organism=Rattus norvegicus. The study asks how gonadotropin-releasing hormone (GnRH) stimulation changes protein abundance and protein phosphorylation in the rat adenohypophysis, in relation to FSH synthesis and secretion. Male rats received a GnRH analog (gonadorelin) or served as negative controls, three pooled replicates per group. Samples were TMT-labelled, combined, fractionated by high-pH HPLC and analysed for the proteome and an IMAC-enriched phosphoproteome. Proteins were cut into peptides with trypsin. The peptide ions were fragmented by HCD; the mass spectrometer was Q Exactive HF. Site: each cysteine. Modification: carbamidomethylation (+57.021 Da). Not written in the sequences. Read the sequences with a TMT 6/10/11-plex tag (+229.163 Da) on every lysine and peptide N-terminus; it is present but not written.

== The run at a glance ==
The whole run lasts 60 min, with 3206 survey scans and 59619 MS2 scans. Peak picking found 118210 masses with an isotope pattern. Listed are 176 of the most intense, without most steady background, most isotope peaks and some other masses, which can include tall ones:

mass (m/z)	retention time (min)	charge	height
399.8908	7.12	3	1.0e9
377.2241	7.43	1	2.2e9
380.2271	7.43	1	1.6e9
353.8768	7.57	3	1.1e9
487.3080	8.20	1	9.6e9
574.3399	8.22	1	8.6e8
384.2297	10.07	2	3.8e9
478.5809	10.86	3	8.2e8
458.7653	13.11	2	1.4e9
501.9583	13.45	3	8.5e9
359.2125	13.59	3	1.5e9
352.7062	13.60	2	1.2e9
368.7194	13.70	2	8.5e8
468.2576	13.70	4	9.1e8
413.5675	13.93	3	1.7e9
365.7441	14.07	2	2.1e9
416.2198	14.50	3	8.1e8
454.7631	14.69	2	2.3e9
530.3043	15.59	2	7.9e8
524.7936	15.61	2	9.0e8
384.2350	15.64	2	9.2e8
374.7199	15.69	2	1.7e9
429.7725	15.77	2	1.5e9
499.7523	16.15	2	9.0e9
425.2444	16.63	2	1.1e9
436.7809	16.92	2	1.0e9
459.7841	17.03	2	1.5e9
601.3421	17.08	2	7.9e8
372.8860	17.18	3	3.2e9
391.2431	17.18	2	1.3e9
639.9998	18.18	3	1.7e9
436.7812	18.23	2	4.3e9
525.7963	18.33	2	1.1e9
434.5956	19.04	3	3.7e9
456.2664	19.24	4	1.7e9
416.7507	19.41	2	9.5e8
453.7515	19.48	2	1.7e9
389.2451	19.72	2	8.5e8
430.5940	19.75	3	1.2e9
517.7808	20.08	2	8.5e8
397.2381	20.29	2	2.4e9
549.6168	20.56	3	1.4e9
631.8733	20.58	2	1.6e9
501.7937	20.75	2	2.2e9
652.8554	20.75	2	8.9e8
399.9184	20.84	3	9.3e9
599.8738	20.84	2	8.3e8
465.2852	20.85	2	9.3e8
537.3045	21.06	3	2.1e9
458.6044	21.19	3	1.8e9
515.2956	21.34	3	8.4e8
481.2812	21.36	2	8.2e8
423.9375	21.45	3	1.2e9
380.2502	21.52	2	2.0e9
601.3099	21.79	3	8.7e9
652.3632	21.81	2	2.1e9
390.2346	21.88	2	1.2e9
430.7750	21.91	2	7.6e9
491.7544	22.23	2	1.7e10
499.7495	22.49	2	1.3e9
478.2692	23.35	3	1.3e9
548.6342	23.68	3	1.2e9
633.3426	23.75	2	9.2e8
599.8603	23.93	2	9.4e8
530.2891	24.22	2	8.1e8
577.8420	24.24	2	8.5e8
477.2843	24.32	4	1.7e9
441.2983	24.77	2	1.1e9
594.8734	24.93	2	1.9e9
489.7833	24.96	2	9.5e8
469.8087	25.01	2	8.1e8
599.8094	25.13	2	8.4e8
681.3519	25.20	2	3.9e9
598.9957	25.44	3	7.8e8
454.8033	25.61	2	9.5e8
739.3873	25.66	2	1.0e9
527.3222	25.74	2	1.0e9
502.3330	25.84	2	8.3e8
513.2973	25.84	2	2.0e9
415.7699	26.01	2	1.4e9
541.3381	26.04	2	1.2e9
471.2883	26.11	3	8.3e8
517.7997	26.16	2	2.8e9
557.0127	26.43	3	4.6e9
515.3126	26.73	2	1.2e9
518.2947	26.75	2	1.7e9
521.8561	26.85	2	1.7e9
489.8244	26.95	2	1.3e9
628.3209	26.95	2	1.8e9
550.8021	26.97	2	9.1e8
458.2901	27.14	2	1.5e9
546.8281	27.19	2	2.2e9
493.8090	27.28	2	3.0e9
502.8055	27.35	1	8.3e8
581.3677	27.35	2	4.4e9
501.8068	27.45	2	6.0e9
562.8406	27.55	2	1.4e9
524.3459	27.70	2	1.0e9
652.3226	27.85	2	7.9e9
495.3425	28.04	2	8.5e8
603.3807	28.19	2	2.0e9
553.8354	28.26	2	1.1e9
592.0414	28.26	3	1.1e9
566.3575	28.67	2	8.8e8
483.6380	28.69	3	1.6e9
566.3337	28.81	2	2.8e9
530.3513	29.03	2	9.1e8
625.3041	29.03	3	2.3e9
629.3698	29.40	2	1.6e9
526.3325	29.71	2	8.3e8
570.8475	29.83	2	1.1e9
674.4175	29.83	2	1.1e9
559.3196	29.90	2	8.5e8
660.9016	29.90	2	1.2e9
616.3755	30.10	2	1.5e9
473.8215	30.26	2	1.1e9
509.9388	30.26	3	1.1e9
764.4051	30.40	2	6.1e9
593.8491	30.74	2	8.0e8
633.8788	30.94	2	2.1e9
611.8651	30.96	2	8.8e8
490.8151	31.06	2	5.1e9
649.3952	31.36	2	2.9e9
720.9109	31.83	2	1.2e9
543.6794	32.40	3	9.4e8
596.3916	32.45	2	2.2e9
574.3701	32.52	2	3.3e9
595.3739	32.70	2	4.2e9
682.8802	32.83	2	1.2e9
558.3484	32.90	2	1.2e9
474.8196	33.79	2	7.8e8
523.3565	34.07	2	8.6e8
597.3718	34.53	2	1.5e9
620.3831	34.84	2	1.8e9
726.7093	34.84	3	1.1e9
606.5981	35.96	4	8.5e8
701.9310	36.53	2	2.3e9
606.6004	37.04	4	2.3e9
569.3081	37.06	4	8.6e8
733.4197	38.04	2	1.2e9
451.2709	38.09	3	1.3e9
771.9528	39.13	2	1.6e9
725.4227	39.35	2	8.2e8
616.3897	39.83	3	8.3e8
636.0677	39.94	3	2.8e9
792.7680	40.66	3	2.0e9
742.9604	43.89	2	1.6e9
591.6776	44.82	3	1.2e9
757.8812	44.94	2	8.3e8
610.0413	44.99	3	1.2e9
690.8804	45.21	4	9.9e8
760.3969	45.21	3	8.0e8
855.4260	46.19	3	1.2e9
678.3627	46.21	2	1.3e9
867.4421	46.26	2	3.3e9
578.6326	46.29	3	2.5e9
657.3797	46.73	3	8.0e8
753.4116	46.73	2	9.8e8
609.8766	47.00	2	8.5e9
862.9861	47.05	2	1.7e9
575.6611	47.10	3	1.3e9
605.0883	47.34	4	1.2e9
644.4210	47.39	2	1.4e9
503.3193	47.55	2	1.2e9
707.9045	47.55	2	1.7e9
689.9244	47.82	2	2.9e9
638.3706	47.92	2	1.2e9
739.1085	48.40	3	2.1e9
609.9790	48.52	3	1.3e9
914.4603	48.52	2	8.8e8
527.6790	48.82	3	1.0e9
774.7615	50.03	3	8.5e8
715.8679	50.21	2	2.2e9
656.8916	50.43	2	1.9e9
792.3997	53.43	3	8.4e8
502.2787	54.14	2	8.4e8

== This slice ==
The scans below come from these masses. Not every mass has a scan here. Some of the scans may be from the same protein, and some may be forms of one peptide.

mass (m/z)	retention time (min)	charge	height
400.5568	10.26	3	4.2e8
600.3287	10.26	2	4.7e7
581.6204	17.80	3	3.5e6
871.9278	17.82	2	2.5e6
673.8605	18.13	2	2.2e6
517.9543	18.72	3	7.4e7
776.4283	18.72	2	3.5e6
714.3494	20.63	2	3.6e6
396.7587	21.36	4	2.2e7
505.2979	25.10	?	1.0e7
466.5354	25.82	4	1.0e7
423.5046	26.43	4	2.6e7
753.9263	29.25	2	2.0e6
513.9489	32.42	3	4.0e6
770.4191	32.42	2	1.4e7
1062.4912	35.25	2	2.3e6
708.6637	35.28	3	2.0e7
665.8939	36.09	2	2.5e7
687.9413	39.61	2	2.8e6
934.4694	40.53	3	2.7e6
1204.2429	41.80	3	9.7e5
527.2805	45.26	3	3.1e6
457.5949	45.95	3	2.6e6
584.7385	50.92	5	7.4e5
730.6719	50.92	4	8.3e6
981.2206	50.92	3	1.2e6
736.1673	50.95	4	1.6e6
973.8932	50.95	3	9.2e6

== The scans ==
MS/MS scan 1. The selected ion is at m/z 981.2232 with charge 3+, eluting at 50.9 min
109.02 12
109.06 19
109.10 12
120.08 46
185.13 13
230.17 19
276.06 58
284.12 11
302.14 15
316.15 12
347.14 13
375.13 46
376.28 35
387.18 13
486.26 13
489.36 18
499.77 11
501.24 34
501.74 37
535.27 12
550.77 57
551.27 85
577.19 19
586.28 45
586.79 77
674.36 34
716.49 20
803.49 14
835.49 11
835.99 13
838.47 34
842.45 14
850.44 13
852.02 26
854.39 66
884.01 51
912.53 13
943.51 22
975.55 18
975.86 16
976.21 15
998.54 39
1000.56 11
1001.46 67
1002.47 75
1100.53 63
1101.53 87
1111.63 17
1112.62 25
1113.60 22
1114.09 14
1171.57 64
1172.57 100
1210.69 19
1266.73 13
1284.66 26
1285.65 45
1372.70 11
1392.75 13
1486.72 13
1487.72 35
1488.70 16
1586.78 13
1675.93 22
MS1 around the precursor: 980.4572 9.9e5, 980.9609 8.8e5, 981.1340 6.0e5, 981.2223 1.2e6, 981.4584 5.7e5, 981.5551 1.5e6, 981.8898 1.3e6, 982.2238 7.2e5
Peak labels:
- 376.28: y1
- 489.36: y2
- 716.49: y4
- 1675.93: y14
- 838.47: y14++
- 943.51: b8
- 1266.73: b11
- 975.55: precursor-NH3+++
- 230.17: intact tag
Shortlist:
1. GIEGAQASPLIPGAGEIINADNIIK, carrying a sodium ion in place of a proton (+21.982 Da) at an undetermined site (confidence 0.40)
2. another sequence or form (confidence 0.60)
Protein: ATP-binding cassette sub-family D member 3 (Abcd3, P16970), if the peptide is right

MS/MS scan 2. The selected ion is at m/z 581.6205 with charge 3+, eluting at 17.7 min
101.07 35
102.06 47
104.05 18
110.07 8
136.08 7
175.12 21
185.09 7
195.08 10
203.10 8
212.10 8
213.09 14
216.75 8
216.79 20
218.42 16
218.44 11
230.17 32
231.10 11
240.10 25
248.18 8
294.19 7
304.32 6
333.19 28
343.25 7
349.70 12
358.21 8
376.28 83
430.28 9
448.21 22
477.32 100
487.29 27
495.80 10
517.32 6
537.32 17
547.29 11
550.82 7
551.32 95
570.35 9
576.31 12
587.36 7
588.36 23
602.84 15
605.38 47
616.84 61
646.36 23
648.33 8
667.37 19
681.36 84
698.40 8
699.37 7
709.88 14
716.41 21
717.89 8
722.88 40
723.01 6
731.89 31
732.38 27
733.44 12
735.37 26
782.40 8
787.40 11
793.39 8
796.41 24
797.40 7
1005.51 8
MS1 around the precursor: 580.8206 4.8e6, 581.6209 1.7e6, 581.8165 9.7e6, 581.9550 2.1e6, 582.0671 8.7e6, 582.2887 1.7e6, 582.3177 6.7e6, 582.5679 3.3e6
Peak labels:
- 175.12: y1
- 333.19: y3
- 448.21: y4
- 547.29: y5
- 648.33: y6
- 735.37: y7
- 343.25: b1
- 430.28: b2
- 517.32: b3
- 646.36: b4
- 793.39: b5
- 102.06: immonium E
- 104.05: immonium M
- 230.17: intact tag
Shortlist:
1. LSSEM[Oxidation]NTSTVN[Deamidated]SAR (confidence 0.90)
Protein: Lamin-B1 (Lmnb1, P70615)

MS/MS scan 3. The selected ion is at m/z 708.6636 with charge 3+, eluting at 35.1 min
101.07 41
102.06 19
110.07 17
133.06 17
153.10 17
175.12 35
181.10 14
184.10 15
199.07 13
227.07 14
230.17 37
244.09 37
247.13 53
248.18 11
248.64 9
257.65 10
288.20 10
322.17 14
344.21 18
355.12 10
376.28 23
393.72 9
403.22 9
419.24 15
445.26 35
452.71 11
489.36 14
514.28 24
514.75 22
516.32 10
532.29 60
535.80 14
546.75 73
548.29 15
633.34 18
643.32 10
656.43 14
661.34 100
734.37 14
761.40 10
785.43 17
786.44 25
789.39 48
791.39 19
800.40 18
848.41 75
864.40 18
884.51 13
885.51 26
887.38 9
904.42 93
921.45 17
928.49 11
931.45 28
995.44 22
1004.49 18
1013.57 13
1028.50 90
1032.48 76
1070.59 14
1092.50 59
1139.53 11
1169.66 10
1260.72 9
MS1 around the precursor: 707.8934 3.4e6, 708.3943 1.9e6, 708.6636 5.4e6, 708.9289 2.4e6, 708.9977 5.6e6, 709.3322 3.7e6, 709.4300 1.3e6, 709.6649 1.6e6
Peak labels:
- 175.12: y1
- 288.20: y2
- 419.24: y3
- 548.29: y4
- 734.37: y5
- 791.39: y6
- 848.41: y7
- 995.44: y8
- 1092.50: y9
- 546.75: y9++
- 344.21: b1
- 445.26: b2
- 532.29: b3
- 661.34: b4
- 789.39: b5
- 904.42: b6
- 1032.48: b7
- 931.45: y8-CH4SO
- 1028.50: y9-CH4SO
- 514.75: y9-CH4SO++
- 514.28: b3-H2O
- 643.32: b4-H2O
- 633.34: a4
- 761.40: a5
- 1004.49: a7
- 244.09: internal QD
- 101.07: immonium Q
- 102.06: immonium E
- 230.17: intact tag
Shortlist:
1. NTSEQDQPM[Oxidation]GGWEMIR (confidence 0.99)
Protein: Lamin-B1 (Lmnb1, P70615)

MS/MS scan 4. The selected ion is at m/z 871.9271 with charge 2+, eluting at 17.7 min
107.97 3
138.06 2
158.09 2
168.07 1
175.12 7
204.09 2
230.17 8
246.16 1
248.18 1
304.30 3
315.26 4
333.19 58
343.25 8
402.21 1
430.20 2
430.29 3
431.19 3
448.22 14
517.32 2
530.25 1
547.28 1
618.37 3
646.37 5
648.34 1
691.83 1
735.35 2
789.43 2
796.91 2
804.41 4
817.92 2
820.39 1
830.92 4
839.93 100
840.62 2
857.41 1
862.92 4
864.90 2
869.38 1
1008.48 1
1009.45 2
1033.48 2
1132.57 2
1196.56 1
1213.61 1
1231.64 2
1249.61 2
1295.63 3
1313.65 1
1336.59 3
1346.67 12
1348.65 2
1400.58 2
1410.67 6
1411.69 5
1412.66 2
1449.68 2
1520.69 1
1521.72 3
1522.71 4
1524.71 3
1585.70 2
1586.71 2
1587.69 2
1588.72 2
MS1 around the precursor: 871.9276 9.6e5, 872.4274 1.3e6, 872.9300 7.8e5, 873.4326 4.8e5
Same neutral mass as scan 2, in a different charge state and at about the same time. Recurring here: that scan's b2, b3, b4, y1, y3, y4, y5 and y6.
Peak labels:
- 175.12: y1
- 246.16: y2
- 333.19: y3
- 448.22: y4
- 547.28: y5
- 648.34: y6
- 1400.58: y13
- 343.25: b1
- 430.29: b2
- 517.32: b3
- 646.37: b4
- 1008.48: b7
- 1196.56: b9
- 1295.63: b10
- 1410.67: b11
- 158.09: y1-NH3
- 430.20: y4-H2O
- 431.19: y4-NH3
- 530.25: y5-NH3
- 1132.57: b9-CH4SO
- 1231.64: b10-CH4SO
- 1346.67: b11-CH4SO
- 315.26: a1
- 618.37: a4
- 839.93: precursor-CH4SO++
- 862.92: precursor-H2O++
- 230.17: intact tag
Shortlist:
1. LSSEM[Oxidation]NTSTVN[Deamidated]SAR (confidence 0.99)
Protein: Lamin-B1 (Lmnb1, P70615)

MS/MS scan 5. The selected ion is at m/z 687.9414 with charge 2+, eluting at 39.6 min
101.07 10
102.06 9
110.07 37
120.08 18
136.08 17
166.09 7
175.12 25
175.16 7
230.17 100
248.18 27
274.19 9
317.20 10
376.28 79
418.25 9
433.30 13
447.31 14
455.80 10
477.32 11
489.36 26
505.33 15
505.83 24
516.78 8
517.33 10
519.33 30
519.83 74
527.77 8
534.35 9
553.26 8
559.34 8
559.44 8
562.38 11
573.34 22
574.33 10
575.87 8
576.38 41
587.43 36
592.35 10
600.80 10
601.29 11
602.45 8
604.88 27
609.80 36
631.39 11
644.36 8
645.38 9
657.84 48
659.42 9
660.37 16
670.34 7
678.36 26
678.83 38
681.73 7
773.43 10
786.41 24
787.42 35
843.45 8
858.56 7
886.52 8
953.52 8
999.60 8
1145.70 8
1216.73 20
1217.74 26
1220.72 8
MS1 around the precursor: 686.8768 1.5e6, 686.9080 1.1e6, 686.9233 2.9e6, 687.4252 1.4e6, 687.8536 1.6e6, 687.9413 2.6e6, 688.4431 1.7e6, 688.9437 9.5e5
Peak labels:
- 376.28: y1
- 489.36: y2
- 602.45: y3
- 858.56: y5
- 317.20: b1
- 418.25: b2
- 645.38: b4
- 773.43: b5
- 886.52: b6
- 999.60: b7
- 101.07: immonium Q
- 230.17: intact tag
Shortlist:
1. STVQQLLK (confidence 0.90)
Protein: Condensin complex subunit 1 (Ncapd2, A6ILS7)

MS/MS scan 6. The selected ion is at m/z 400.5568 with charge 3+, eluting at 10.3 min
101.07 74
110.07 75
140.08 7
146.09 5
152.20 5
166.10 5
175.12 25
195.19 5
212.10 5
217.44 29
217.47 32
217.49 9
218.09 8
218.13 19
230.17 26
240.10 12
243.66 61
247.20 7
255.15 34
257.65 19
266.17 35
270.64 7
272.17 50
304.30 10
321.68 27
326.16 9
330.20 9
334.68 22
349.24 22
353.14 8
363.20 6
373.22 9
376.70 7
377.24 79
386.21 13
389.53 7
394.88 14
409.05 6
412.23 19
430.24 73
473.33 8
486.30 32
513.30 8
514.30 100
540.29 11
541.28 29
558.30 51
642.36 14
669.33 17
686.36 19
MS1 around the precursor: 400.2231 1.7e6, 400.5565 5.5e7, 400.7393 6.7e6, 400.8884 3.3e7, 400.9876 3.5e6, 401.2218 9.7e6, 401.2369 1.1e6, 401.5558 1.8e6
Peak labels:
- 175.12: y1
- 272.17: y2
- 373.22: y3
- 430.24: y4
- 558.30: y5
- 686.36: y6
- 377.24: b1
- 514.30: b2
- 257.65: b2++
- 642.36: b3
- 321.68: b3++
- 255.15: y2-NH3
- 412.23: y4-H2O
- 540.29: y5-H2O
- 541.28: y5-NH3
- 270.64: y5-H2O++
- 669.33: y6-NH3
- 334.68: y6-H2O++
- 349.24: a1
- 486.30: a2
- 394.88: precursor-NH3+++
- 101.07: immonium Q
- 110.07: immonium H
- 230.17: intact tag
Shortlist:
1. FHQQGTPR (confidence 0.99)
Protein: Lamin-B1 (Lmnb1, P70615)

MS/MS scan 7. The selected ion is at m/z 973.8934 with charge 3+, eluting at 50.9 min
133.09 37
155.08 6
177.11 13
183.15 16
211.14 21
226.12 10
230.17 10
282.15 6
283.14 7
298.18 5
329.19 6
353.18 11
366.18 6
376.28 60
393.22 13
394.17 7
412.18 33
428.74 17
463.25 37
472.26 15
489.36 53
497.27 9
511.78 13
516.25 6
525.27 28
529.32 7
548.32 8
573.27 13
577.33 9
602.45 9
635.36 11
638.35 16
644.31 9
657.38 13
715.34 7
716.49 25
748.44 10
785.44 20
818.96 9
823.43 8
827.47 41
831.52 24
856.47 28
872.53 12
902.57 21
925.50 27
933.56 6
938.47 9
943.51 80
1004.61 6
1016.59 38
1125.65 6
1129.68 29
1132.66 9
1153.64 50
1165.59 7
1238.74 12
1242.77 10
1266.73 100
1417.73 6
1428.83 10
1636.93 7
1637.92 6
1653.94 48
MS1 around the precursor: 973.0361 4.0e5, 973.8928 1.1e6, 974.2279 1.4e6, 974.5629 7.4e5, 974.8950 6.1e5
Peak labels:
- 376.28: y1
- 489.36: y2
- 602.45: y3
- 716.49: y4
- 831.52: y5
- 1016.59: y7
- 1129.68: y8
- 1242.77: y9
- 1428.83: y11
- 1653.94: y14
- 827.47: y14++
- 529.32: b3
- 657.38: b5
- 785.44: b6
- 856.47: b7
- 943.51: b8
- 1153.64: b10
- 1266.73: b11
- 818.96: y14-NH3++
- 925.50: b8-H2O
- 1125.65: a10
- 1238.74: a11
- 155.08: internal PG
- 183.15: internal PL-CO
- 211.14: internal PL
- 226.12: internal PGA
- 283.14: internal PGAG
- 298.18: internal SPL
- 412.18: internal PGAGE
- 525.27: internal PGAGEI
- 230.17: intact tag
Shortlist:
1. GIEGAQASPLIPGAGEIINADNIIK (confidence 0.99)
Protein: ATP-binding cassette sub-family D member 3 (Abcd3, P16970)

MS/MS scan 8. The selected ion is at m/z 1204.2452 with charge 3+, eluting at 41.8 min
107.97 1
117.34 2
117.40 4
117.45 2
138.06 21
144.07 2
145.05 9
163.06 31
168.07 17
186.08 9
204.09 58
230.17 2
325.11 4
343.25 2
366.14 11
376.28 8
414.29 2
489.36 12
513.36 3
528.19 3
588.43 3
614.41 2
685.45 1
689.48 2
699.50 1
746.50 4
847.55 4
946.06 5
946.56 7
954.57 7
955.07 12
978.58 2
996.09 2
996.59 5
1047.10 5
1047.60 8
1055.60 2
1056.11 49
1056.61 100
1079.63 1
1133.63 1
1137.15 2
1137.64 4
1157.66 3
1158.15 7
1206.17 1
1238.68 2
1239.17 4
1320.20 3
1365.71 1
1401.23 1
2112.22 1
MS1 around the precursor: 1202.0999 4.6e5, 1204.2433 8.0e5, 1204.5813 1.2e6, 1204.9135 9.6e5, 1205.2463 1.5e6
Peak labels:
- 376.28: y1
- 489.36: y2
- 588.43: y3
- 689.48: y4
- 746.50: y5
- 847.55: y6
- 978.58: y7
- 1079.63: y8
- 343.25: b1
- 414.29: b2
- 513.36: b3
- 614.41: b4
- 138.06: HexNAc fragment
- 144.07: HexNAc fragment
- 168.07: HexNAc-2H2O
- 186.08: HexNAc-H2O
- 204.09: HexNAc
- 366.14: HexHexNAc
- 528.19: Hex2HexNAc
- 954.57: Y0++
- 1056.11: Y1++
- 1238.68: Y3++
- 230.17: intact tag
- 955.07: Y0++ isotope
- 1056.61: Y1++ isotope
- 1239.17: Y3++ isotope
Shortlist:
1. LAVTN[Glycan:HexNAc2Hex8]TTMTGTVLK (confidence 0.90)
Protein: Stromal interaction molecule 1 (Stim1, P84903)

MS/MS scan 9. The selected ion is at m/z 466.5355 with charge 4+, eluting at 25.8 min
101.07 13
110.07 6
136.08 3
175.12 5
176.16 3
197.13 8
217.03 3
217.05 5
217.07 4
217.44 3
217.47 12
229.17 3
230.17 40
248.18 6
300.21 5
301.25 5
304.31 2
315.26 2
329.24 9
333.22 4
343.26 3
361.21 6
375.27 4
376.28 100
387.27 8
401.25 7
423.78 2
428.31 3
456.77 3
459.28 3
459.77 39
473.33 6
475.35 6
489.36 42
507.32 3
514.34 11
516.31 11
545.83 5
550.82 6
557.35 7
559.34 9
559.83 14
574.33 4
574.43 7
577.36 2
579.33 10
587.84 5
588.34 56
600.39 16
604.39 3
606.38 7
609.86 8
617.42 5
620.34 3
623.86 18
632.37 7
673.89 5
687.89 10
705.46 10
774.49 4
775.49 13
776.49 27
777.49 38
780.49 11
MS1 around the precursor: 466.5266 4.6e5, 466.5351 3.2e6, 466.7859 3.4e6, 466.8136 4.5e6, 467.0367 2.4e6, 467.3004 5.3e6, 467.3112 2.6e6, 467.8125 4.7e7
Peak labels:
- 376.28: y1
- 489.36: y2
- 617.42: y3
- 574.33: y9++
- 459.77: b4++
- 516.31: b5++
- 559.83: b6++
- 588.34: b7++
- 623.86: b8++
- 687.89: b9++
- 600.39: y3-NH3
- 550.82: b6-H2O++
- 579.33: b7-H2O++
- 101.07: immonium Q
- 230.17: intact tag
Shortlist:
1. KESDLSGAQIK (confidence 0.99)
Protein: Lamin-B1 (Lmnb1, P70615)

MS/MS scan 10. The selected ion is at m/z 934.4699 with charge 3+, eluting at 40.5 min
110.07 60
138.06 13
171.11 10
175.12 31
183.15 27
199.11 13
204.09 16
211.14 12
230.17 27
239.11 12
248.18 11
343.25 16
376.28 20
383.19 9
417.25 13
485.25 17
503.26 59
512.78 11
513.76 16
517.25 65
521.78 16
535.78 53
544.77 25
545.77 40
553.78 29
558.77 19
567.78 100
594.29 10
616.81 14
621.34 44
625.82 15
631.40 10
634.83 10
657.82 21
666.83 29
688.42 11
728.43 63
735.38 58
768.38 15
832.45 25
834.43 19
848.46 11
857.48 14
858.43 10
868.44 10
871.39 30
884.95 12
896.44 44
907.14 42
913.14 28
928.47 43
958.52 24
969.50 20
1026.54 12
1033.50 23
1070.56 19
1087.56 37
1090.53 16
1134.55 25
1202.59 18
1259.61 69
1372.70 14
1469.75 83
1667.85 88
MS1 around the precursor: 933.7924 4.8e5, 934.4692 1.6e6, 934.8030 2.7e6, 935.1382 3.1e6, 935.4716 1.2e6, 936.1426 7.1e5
Peak labels:
- 175.12: y1
- 417.25: y3
- 728.43: y6
- 857.48: y7
- 958.52: y8
- 1087.56: y9
- 1202.59: y10
- 1259.61: y11
- 1372.70: y12
- 1469.75: y13
- 735.38: y13++
- 1667.85: y15
- 834.43: y15++
- 884.95: y16++
- 343.25: b1
- 621.34: b3
- 768.38: b4
- 896.44: b5
- 1033.50: b6
- 517.25: b6++
- 1134.55: b7
- 567.78: b7++
- 666.83: b9++
- 535.78: y9-NH3++
- 969.50: b6-CH4SO
- 1070.56: b7-CH4SO
- 558.77: b7-H2O++
- 657.82: b9-H2O++
- 868.44: a5
- 913.14: precursor-CH4SO+++
- 928.47: precursor-H2O+++
- 171.11: internal IG
- 183.15: internal PI-CO
- 199.11: internal TP
- 211.14: internal PI
- 239.11: internal HT
- 383.19: internal PIGD
- 110.07: immonium H
- 230.17: intact tag
Shortlist:
1. LYDM[Oxidation]QHTPTPIGDETEPTIIER (confidence 0.99)
Protein: Meiosis regulator for oocyte development (Mios, D3Z9C0)

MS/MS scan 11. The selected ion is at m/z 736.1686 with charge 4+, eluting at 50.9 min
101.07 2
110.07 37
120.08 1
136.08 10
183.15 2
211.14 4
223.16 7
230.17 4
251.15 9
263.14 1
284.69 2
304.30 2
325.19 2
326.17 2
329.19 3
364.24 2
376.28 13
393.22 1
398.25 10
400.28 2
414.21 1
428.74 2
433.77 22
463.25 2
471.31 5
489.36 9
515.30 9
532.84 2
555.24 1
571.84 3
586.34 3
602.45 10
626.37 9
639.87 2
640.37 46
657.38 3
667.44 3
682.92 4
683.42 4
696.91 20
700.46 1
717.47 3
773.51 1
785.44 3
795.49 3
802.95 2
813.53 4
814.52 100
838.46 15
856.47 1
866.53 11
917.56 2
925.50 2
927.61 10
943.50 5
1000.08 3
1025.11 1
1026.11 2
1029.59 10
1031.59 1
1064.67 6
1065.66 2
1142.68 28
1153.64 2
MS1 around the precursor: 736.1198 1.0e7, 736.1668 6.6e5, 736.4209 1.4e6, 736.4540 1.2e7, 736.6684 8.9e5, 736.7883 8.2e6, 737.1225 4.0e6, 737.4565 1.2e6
Peak labels:
- 376.28: y1
- 489.36: y2
- 602.45: y3
- 838.46: y14++
- 1000.08: y17++
- 400.28: b2
- 586.34: b4
- 657.38: b5
- 785.44: b6
- 943.50: b8
- 1153.64: b10
- 925.50: b8-H2O
- 101.07: immonium Q
- 230.17: intact tag
Shortlist:
1. GIEGAQASPLIPGAGEIINADNIIK plus a sodium ion in place of a proton (+21.982 Da), site not determined (confidence 0.40)
2. another sequence or form (confidence 0.60)
Protein: ATP-binding cassette sub-family D member 3 (Abcd3, P16970), if the peptide is right

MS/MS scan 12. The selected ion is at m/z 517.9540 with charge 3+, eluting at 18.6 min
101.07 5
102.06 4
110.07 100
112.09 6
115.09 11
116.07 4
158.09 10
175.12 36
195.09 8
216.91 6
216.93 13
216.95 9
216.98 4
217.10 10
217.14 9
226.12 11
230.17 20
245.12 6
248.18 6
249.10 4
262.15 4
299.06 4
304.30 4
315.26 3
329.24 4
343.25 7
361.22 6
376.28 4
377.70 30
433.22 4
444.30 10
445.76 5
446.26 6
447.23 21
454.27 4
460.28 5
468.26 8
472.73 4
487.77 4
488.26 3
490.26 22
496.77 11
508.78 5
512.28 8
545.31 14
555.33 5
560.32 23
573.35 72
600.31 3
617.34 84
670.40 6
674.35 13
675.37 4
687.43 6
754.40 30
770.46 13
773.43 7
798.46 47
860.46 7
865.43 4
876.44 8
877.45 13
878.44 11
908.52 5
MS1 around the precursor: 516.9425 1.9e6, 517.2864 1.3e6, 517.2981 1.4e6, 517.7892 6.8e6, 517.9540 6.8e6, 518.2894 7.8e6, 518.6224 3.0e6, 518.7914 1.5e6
Peak labels:
- 175.12: y1
- 447.23: y4
- 560.32: y5
- 617.34: y6
- 754.40: y7
- 377.70: y7++
- 490.26: y9++
- 343.25: b1
- 444.30: b2
- 573.35: b3
- 670.40: b4
- 798.46: b5
- 468.26: b6++
- 496.77: b7++
- 158.09: y1-NH3
- 600.31: y6-NH3
- 865.43: y8-NH3
- 433.22: y8-NH3++
- 555.33: b3-H2O
- 487.77: b7-H2O++
- 488.26: b7-NH3++
- 315.26: a1
- 770.46: a5
- 512.28: precursor-NH3+++
- 195.09: internal HG
- 226.12: internal PQ
- 101.07: immonium Q
- 102.06: immonium E
- 110.07: immonium H
- 112.09: immonium R-NH3
- 230.17: intact tag
Shortlist:
1. LTEPQHGLGSQR (confidence 0.98)
Protein: Stromal interaction molecule 1 (Stim1, P84903)

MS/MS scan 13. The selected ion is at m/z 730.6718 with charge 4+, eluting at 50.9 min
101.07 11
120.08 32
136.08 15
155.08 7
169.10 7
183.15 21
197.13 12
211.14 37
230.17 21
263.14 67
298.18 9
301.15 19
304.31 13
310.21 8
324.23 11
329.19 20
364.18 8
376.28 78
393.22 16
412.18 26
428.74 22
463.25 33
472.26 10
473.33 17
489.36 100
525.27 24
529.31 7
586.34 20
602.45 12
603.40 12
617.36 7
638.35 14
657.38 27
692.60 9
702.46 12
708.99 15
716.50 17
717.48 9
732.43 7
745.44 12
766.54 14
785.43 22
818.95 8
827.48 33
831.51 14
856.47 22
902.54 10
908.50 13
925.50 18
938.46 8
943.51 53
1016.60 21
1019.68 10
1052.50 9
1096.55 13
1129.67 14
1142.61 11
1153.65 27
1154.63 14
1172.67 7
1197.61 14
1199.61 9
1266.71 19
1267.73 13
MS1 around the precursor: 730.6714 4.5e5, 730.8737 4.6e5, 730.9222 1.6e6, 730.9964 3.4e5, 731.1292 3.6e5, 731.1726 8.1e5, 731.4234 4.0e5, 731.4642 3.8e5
The same neutral mass as scan 7, at another charge and at about the same time. Recurring here: that scan's y1, y2, y3, y4, y5, y7, y8 and y14++.
Peak labels:
- 376.28: y1
- 489.36: y2
- 602.45: y3
- 716.50: y4
- 831.51: y5
- 902.54: y6
- 1016.60: y7
- 1129.67: y8
- 827.48: y14++
- 529.31: b3
- 586.34: b4
- 657.38: b5
- 785.43: b6
- 856.47: b7
- 943.51: b8
- 1153.65: b10
- 1266.71: b11
- 818.95: y14-NH3++
- 925.50: b8-H2O
- 155.08: internal PG
- 183.15: internal PL-CO
- 211.14: internal PL
- 298.18: internal SPL
- 324.23: internal PLI
- 412.18: internal PGAGE
- 525.27: internal PGAGEI
- 101.07: immonium Q
- 230.17: intact tag
Shortlist:
1. GIEGAQASPLIPGAGEIINADNIIK (confidence 0.99)
Protein: ATP-binding cassette sub-family D member 3 (Abcd3, P16970)

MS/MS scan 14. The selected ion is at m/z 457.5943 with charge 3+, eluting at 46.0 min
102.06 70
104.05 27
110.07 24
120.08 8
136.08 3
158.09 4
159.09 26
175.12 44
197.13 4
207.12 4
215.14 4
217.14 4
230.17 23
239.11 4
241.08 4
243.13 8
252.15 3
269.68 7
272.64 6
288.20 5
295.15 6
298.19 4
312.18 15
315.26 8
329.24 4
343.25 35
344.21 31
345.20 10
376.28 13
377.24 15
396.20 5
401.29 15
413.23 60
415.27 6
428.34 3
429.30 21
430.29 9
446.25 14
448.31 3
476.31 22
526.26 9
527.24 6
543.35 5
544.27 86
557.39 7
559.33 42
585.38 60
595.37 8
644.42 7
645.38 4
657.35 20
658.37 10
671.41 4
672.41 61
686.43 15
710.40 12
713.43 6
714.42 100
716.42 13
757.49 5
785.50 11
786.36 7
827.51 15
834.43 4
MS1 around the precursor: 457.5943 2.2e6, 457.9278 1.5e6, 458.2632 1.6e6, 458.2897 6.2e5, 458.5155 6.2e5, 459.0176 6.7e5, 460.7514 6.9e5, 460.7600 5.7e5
Peak labels:
- 175.12: y1
- 312.18: y2
- 413.23: y3
- 207.12: y3++
- 544.27: y4
- 272.64: y4++
- 657.35: y5
- 343.25: b1
- 585.38: b3
- 714.42: b4
- 827.51: b5
- 158.09: y1-NH3
- 295.15: y2-NH3
- 396.20: y3-NH3
- 526.26: y4-H2O
- 527.24: y4-NH3
- 315.26: a1
- 428.34: a2
- 557.39: a3
- 686.43: a4
- 215.14: internal LE-CO
- 239.11: internal TH
- 243.13: internal LE
- 102.06: immonium E
- 104.05: immonium M
- 110.07: immonium H
- 230.17: intact tag
Shortlist:
1. LLEEIMTHR (confidence 0.99)
Protein: Structural maintenance of chromosomes protein 6 (Smc6, D4AB26)

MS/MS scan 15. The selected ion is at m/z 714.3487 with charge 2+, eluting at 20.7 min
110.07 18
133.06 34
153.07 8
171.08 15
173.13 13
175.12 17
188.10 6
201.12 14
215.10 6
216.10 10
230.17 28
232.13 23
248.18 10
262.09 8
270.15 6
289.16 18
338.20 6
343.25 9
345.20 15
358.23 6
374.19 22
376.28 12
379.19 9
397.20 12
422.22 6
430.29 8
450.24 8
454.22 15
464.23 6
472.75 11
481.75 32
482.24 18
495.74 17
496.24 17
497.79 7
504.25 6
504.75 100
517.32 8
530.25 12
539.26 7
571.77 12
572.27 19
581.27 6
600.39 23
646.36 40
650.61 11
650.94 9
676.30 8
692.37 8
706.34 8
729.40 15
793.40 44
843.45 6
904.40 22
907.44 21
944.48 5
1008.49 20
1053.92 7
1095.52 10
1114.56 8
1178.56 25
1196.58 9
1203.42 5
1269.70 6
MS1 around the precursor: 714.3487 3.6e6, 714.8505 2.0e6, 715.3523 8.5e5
Compared with scan 4, this peptide measures about 315.16 Da lighter. Recurring here: scan 4's b1, b2, b3, b4, b7 and b9. Moved by the same mass: that scan's b11 to 1095.52 (b8 here), y4 to 133.06 (y1 here), y5 to 232.13 (y2 here).
Peak labels:
- 133.06: y1
- 232.13: y2
- 343.25: b1
- 430.29: b2
- 517.32: b3
- 646.36: b4
- 793.40: b5
- 907.44: b6
- 1008.49: b7
- 1095.52: b8
- 1196.58: b9
- 215.10: y2-NH3
- 729.40: b5-CH4SO
- 944.48: b7-CH4SO
- 1178.56: b9-H2O
- 230.17: intact tag
Shortlist:
1. LSSEM[Oxidation]NTSTVN (confidence 0.99)
Protein: Lamin-B1 (Lmnb1, P70615)

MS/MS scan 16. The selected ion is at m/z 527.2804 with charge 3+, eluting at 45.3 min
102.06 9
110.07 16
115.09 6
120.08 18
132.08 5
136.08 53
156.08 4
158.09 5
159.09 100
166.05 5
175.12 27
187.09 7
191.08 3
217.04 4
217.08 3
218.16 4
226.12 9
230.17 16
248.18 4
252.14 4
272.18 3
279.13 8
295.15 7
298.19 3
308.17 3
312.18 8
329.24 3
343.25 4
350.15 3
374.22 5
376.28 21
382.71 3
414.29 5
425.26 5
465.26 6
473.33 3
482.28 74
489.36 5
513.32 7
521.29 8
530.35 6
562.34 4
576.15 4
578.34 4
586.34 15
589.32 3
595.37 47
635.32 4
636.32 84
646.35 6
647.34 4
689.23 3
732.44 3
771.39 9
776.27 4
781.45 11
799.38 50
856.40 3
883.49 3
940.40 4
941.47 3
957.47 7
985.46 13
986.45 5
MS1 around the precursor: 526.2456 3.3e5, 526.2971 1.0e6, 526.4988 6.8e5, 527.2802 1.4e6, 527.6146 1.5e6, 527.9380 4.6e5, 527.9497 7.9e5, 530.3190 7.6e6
Peak labels:
- 175.12: y1
- 312.18: y2
- 425.26: y3
- 482.28: y4
- 595.37: y5
- 298.19: y5++
- 781.45: y6
- 374.22: b2
- 521.29: b3
- 636.32: b4
- 799.38: b5
- 985.46: b6
- 158.09: y1-NH3
- 295.15: y2-NH3
- 465.26: y4-NH3
- 578.34: y5-NH3
- 382.71: y6-NH3++
- 771.39: a5
- 957.47: a6
- 308.17: internal GLH
- 350.15: internal YW
- 110.07: immonium H
- 120.08: immonium F
- 136.08: immonium Y
- 159.09: immonium W
- 230.17: intact tag
Shortlist:
1. GSFDYWIGLHR (confidence 0.99)
Protein: C-type lectin domain family 2 member D11 (Clec2d11, Q0H8B9)

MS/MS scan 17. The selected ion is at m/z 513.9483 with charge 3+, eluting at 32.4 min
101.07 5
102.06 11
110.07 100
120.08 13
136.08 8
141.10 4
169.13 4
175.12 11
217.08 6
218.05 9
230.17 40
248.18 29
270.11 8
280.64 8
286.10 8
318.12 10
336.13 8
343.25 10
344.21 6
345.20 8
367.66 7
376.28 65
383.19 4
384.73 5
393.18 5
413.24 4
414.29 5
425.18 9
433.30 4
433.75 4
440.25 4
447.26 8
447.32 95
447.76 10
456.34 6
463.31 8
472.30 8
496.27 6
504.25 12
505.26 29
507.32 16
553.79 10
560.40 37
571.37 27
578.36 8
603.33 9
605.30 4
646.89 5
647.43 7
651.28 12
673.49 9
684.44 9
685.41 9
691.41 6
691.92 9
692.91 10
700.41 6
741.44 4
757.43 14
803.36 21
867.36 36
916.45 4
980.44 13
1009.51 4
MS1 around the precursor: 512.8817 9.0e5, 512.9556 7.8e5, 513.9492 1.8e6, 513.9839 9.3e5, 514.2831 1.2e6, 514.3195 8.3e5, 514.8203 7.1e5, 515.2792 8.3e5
Peak labels:
- 376.28: y1
- 447.32: y2
- 560.40: y3
- 673.49: y4
- 344.21: b1
- 504.25: b2
- 651.28: b3
- 867.36: b5
- 980.44: b6
- 803.36: b5-CH4SO
- 230.17: intact tag
Shortlist:
1. NCM[Oxidation]TDLLAK (confidence 0.99)
Protein: Receptor expression-enhancing protein 5 (Reep5, B2RZ37)

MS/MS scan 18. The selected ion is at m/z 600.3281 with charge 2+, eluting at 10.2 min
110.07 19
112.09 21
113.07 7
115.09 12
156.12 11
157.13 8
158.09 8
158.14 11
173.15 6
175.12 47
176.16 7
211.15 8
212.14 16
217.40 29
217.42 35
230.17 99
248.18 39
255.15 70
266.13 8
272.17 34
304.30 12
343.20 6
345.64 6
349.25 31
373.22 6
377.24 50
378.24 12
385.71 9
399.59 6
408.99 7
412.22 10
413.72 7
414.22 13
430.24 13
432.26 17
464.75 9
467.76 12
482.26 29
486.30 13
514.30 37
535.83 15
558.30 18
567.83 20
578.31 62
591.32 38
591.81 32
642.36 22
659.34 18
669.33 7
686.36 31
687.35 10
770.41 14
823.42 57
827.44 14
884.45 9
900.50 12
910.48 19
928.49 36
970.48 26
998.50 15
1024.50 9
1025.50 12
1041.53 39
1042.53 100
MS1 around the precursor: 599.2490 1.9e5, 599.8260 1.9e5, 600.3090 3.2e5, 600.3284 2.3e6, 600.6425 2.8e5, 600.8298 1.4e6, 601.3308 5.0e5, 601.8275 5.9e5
Same neutral mass as scan 6, in a different charge state and at about the same time. Shared peaks include that scan's b2, b3, y1, y2, y3, y4, y5 and y6.
Peak labels:
- 175.12: y1
- 272.17: y2
- 373.22: y3
- 430.24: y4
- 558.30: y5
- 686.36: y6
- 823.42: y7
- 412.22: y7++
- 377.24: b1
- 514.30: b2
- 642.36: b3
- 770.41: b4
- 385.71: b4++
- 827.44: b5
- 414.22: b5++
- 928.49: b6
- 464.75: b6++
- 158.09: y1-NH3
- 255.15: y2-NH3
- 669.33: y6-NH3
- 910.48: b6-H2O
- 349.25: a1
- 486.30: a2
- 591.32: precursor-H2O++
- 591.81: precursor-NH3++
- 266.13: internal HQ
- 110.07: immonium H
- 112.09: immonium R-NH3
- 230.17: intact tag
Shortlist:
1. FHQQGTPR (confidence 0.99)
Protein: Lamin-B1 (Lmnb1, P70615)

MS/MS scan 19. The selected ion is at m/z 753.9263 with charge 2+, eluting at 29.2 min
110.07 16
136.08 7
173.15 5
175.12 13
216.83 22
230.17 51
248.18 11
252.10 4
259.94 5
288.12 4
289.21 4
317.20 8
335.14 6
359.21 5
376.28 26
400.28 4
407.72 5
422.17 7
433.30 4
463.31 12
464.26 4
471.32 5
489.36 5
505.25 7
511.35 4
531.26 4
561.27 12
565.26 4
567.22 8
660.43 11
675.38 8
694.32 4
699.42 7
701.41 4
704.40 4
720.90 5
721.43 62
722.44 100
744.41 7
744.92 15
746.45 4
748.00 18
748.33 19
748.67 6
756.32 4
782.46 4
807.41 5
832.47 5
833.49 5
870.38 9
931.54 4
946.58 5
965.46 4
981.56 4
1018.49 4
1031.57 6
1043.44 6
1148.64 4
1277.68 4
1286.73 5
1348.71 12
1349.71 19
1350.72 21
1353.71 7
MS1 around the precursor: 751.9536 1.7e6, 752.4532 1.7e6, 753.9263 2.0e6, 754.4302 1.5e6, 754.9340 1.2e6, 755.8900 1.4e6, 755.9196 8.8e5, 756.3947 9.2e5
Peak labels:
- 376.28: y1
- 489.36: y2
- 833.49: y6
- 946.58: y7
- 1148.64: y9
- 359.21: b1
- 561.27: b3
- 1018.49: b8
- 744.92: precursor-H2O++
- 230.17: intact tag
Shortlist:
1. ESDLSGAQ[Deamidated]IK (confidence 0.75)
2. another sequence or form (confidence 0.25)
Protein: Lamin-B1 (Lmnb1, P70615), if the peptide is right

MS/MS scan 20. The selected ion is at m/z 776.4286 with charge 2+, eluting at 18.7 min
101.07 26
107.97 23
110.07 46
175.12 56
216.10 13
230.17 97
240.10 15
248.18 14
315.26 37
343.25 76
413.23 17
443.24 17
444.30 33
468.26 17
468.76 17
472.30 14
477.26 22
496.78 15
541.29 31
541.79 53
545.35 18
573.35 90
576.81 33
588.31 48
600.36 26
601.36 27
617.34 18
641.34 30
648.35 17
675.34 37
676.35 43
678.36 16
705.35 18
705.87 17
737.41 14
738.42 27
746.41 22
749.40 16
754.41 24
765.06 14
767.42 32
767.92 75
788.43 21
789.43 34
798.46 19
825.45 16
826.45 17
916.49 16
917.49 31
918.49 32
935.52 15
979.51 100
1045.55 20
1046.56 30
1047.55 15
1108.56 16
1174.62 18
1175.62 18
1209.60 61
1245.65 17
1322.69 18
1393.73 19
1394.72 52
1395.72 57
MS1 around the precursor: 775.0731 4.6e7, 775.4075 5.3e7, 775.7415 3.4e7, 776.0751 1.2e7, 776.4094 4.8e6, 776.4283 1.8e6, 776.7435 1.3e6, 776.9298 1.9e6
The same neutral mass as scan 12, in a different charge state and at about the same time. Shared peaks include scan 12's b2, b3, b5, b6++, b7++, y1, y6 and y7.
Peak labels:
- 175.12: y1
- 617.34: y6
- 754.41: y7
- 979.51: y9
- 1108.56: y10
- 1209.60: y11
- 343.25: b1
- 444.30: b2
- 573.35: b3
- 798.46: b5
- 935.52: b6
- 468.26: b6++
- 496.78: b7++
- 917.49: b6-H2O
- 918.49: b6-NH3
- 315.26: a1
- 545.35: a3
- 767.42: precursor-H2O++
- 767.92: precursor-NH3++
- 216.10: internal SQ
- 101.07: immonium Q
- 110.07: immonium H
- 230.17: intact tag
- 468.76: b6++ isotope
Shortlist:
1. LTEPQHGLGSQR (confidence 0.99)
Protein: Stromal interaction molecule 1 (Stim1, P84903)
Likely interfering peptide: LEQHSQQAQQQLSPATSGR, charge 3, m/z 775.07; its peaks: y6 588.31, b3 600.36, y7 675.34, b4 737.41, y8 788.43, y9 916.49

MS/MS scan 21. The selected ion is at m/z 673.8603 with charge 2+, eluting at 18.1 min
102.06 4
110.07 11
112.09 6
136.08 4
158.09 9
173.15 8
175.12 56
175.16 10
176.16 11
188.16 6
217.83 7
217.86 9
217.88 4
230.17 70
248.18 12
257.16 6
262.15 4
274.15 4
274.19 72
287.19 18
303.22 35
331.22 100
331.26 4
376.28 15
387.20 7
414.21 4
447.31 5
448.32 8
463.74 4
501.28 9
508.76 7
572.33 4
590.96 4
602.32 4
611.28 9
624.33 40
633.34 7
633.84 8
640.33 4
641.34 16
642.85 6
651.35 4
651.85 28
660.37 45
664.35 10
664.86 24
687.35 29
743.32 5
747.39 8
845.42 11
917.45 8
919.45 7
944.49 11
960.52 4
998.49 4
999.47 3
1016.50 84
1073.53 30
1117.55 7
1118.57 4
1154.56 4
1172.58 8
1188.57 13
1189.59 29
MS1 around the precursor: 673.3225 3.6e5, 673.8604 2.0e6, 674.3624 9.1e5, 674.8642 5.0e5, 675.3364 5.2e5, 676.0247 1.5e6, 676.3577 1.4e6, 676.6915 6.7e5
Peak labels:
- 175.12: y1
- 274.19: y2
- 660.37: y6
- 919.45: y9
- 1016.50: y10
- 508.76: y10++
- 331.22: b1
- 687.35: b5
- 845.42: b7
- 944.49: b8
- 1073.53: b9
- 158.09: y1-NH3
- 257.16: y2-NH3
- 998.49: y10-H2O
- 999.47: y10-NH3
- 303.22: a1
- 664.86: precursor-H2O++
- 102.06: immonium E
- 112.09: immonium R-NH3
- 230.17: intact tag
Shortlist:
1. TPGSDGTVEVR (confidence 0.99)
Protein: Immunoglobulin superfamily member 21 (Igsf21, M0RAS4)

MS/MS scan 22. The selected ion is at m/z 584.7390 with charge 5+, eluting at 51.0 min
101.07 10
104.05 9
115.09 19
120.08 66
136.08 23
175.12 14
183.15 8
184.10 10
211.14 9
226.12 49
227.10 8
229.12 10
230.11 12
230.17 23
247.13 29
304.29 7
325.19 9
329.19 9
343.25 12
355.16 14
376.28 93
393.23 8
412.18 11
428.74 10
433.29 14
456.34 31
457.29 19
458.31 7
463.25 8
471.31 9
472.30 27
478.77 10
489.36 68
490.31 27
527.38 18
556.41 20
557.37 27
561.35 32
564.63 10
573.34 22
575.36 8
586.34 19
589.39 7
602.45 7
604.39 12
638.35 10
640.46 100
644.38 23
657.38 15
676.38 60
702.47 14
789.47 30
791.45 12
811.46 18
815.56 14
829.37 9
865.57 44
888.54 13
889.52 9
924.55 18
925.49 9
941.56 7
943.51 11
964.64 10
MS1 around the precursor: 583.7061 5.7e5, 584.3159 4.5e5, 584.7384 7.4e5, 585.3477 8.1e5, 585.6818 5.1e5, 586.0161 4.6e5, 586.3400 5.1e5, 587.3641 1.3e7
The same neutral mass as scan 7, at another charge and at about the same time. Recurring here: scan 7's b5, b8, y1, y2 and y3.
Peak labels:
- 376.28: y1
- 489.36: y2
- 602.45: y3
- 586.34: b4
- 657.38: b5
- 943.51: b8
- 925.49: b8-H2O
- 101.07: immonium Q
- 230.17: intact tag
Shortlist:
1. GIEGAQASPLIPGAGEIINADNIIK (confidence 0.90)
Protein: ATP-binding cassette sub-family D member 3 (Abcd3, P16970)

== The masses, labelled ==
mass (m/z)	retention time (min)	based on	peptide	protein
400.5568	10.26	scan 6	FHQQGTPR	Lmnb1
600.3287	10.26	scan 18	FHQQGTPR	Lmnb1
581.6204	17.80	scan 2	LSSEM[Oxidation]NTSTVN[Deamidated]SAR	Lmnb1
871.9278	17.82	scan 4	LSSEM[Oxidation]NTSTVN[Deamidated]SAR	Lmnb1
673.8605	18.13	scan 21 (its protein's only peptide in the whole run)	TPGSDGTVEVR	Igsf21 (rests on one peptide)
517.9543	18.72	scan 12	LTEPQHGLGSQR	Stim1
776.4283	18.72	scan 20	LTEPQHGLGSQR	Stim1
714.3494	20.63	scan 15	LSSEM[Oxidation]NTSTVN	Lmnb1
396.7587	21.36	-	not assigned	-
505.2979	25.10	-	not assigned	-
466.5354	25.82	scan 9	KESDLSGAQIK	Lmnb1
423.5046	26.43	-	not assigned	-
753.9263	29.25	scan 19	ESDLSGAQ[Deamidated]IK (uncertain)	Lmnb1, if the peptide is right
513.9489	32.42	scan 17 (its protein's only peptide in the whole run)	NCM[Oxidation]TDLLAK	Reep5 (rests on one peptide)
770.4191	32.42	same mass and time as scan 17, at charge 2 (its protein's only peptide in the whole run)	NCM[Oxidation]TDLLAK	Reep5 (rests on one peptide)
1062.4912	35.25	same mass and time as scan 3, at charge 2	NTSEQDQPM[Oxidation]GGWEMIR	Lmnb1
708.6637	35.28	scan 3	NTSEQDQPM[Oxidation]GGWEMIR	Lmnb1
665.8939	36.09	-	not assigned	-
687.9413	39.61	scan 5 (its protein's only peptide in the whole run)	STVQQLLK	Ncapd2 (rests on one peptide)
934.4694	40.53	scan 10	LYDM[Oxidation]QHTPTPIGDETEPTIIER	Mios
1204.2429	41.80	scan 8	LAVTN[Glycan:HexNAc2Hex8]TTMTGTVLK	Stim1
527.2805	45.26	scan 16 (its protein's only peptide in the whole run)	GSFDYWIGLHR	Clec2d11 (rests on one peptide)
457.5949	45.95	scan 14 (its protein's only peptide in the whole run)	LLEEIMTHR	Smc6 (rests on one peptide)
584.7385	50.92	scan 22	GIEGAQASPLIPGAGEIINADNIIK	Abcd3
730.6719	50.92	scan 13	GIEGAQASPLIPGAGEIINADNIIK	Abcd3
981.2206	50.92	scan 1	GIEGAQASPLIPGAGEIINADNIIK with a sodium ion in place of a proton (+21.982 Da) (unlocalised) (only a guess)	Abcd3, if the peptide is right
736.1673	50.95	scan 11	GIEGAQASPLIPGAGEIINADNIIK and a sodium ion in place of a proton (+21.982 Da), position not fixed by the fragments (only a guess)	Abcd3, if the peptide is right
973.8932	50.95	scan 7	GIEGAQASPLIPGAGEIINADNIIK	Abcd3

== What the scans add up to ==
- Scans 2, 3, 4, 6, 9, 15 and 18: 5 peptides of Lamin-B1 (Lmnb1, P70615). These scans cover residues 124-134, 277-290, 458-473 and 571-578 of its 587 residues. Scan 19 may belong here too.
- Scans 8, 12 and 20: 2 peptides of Stromal interaction molecule 1 (Stim1, P84903). These scans cover residues 167-180 and 503-514 of its 685 residues.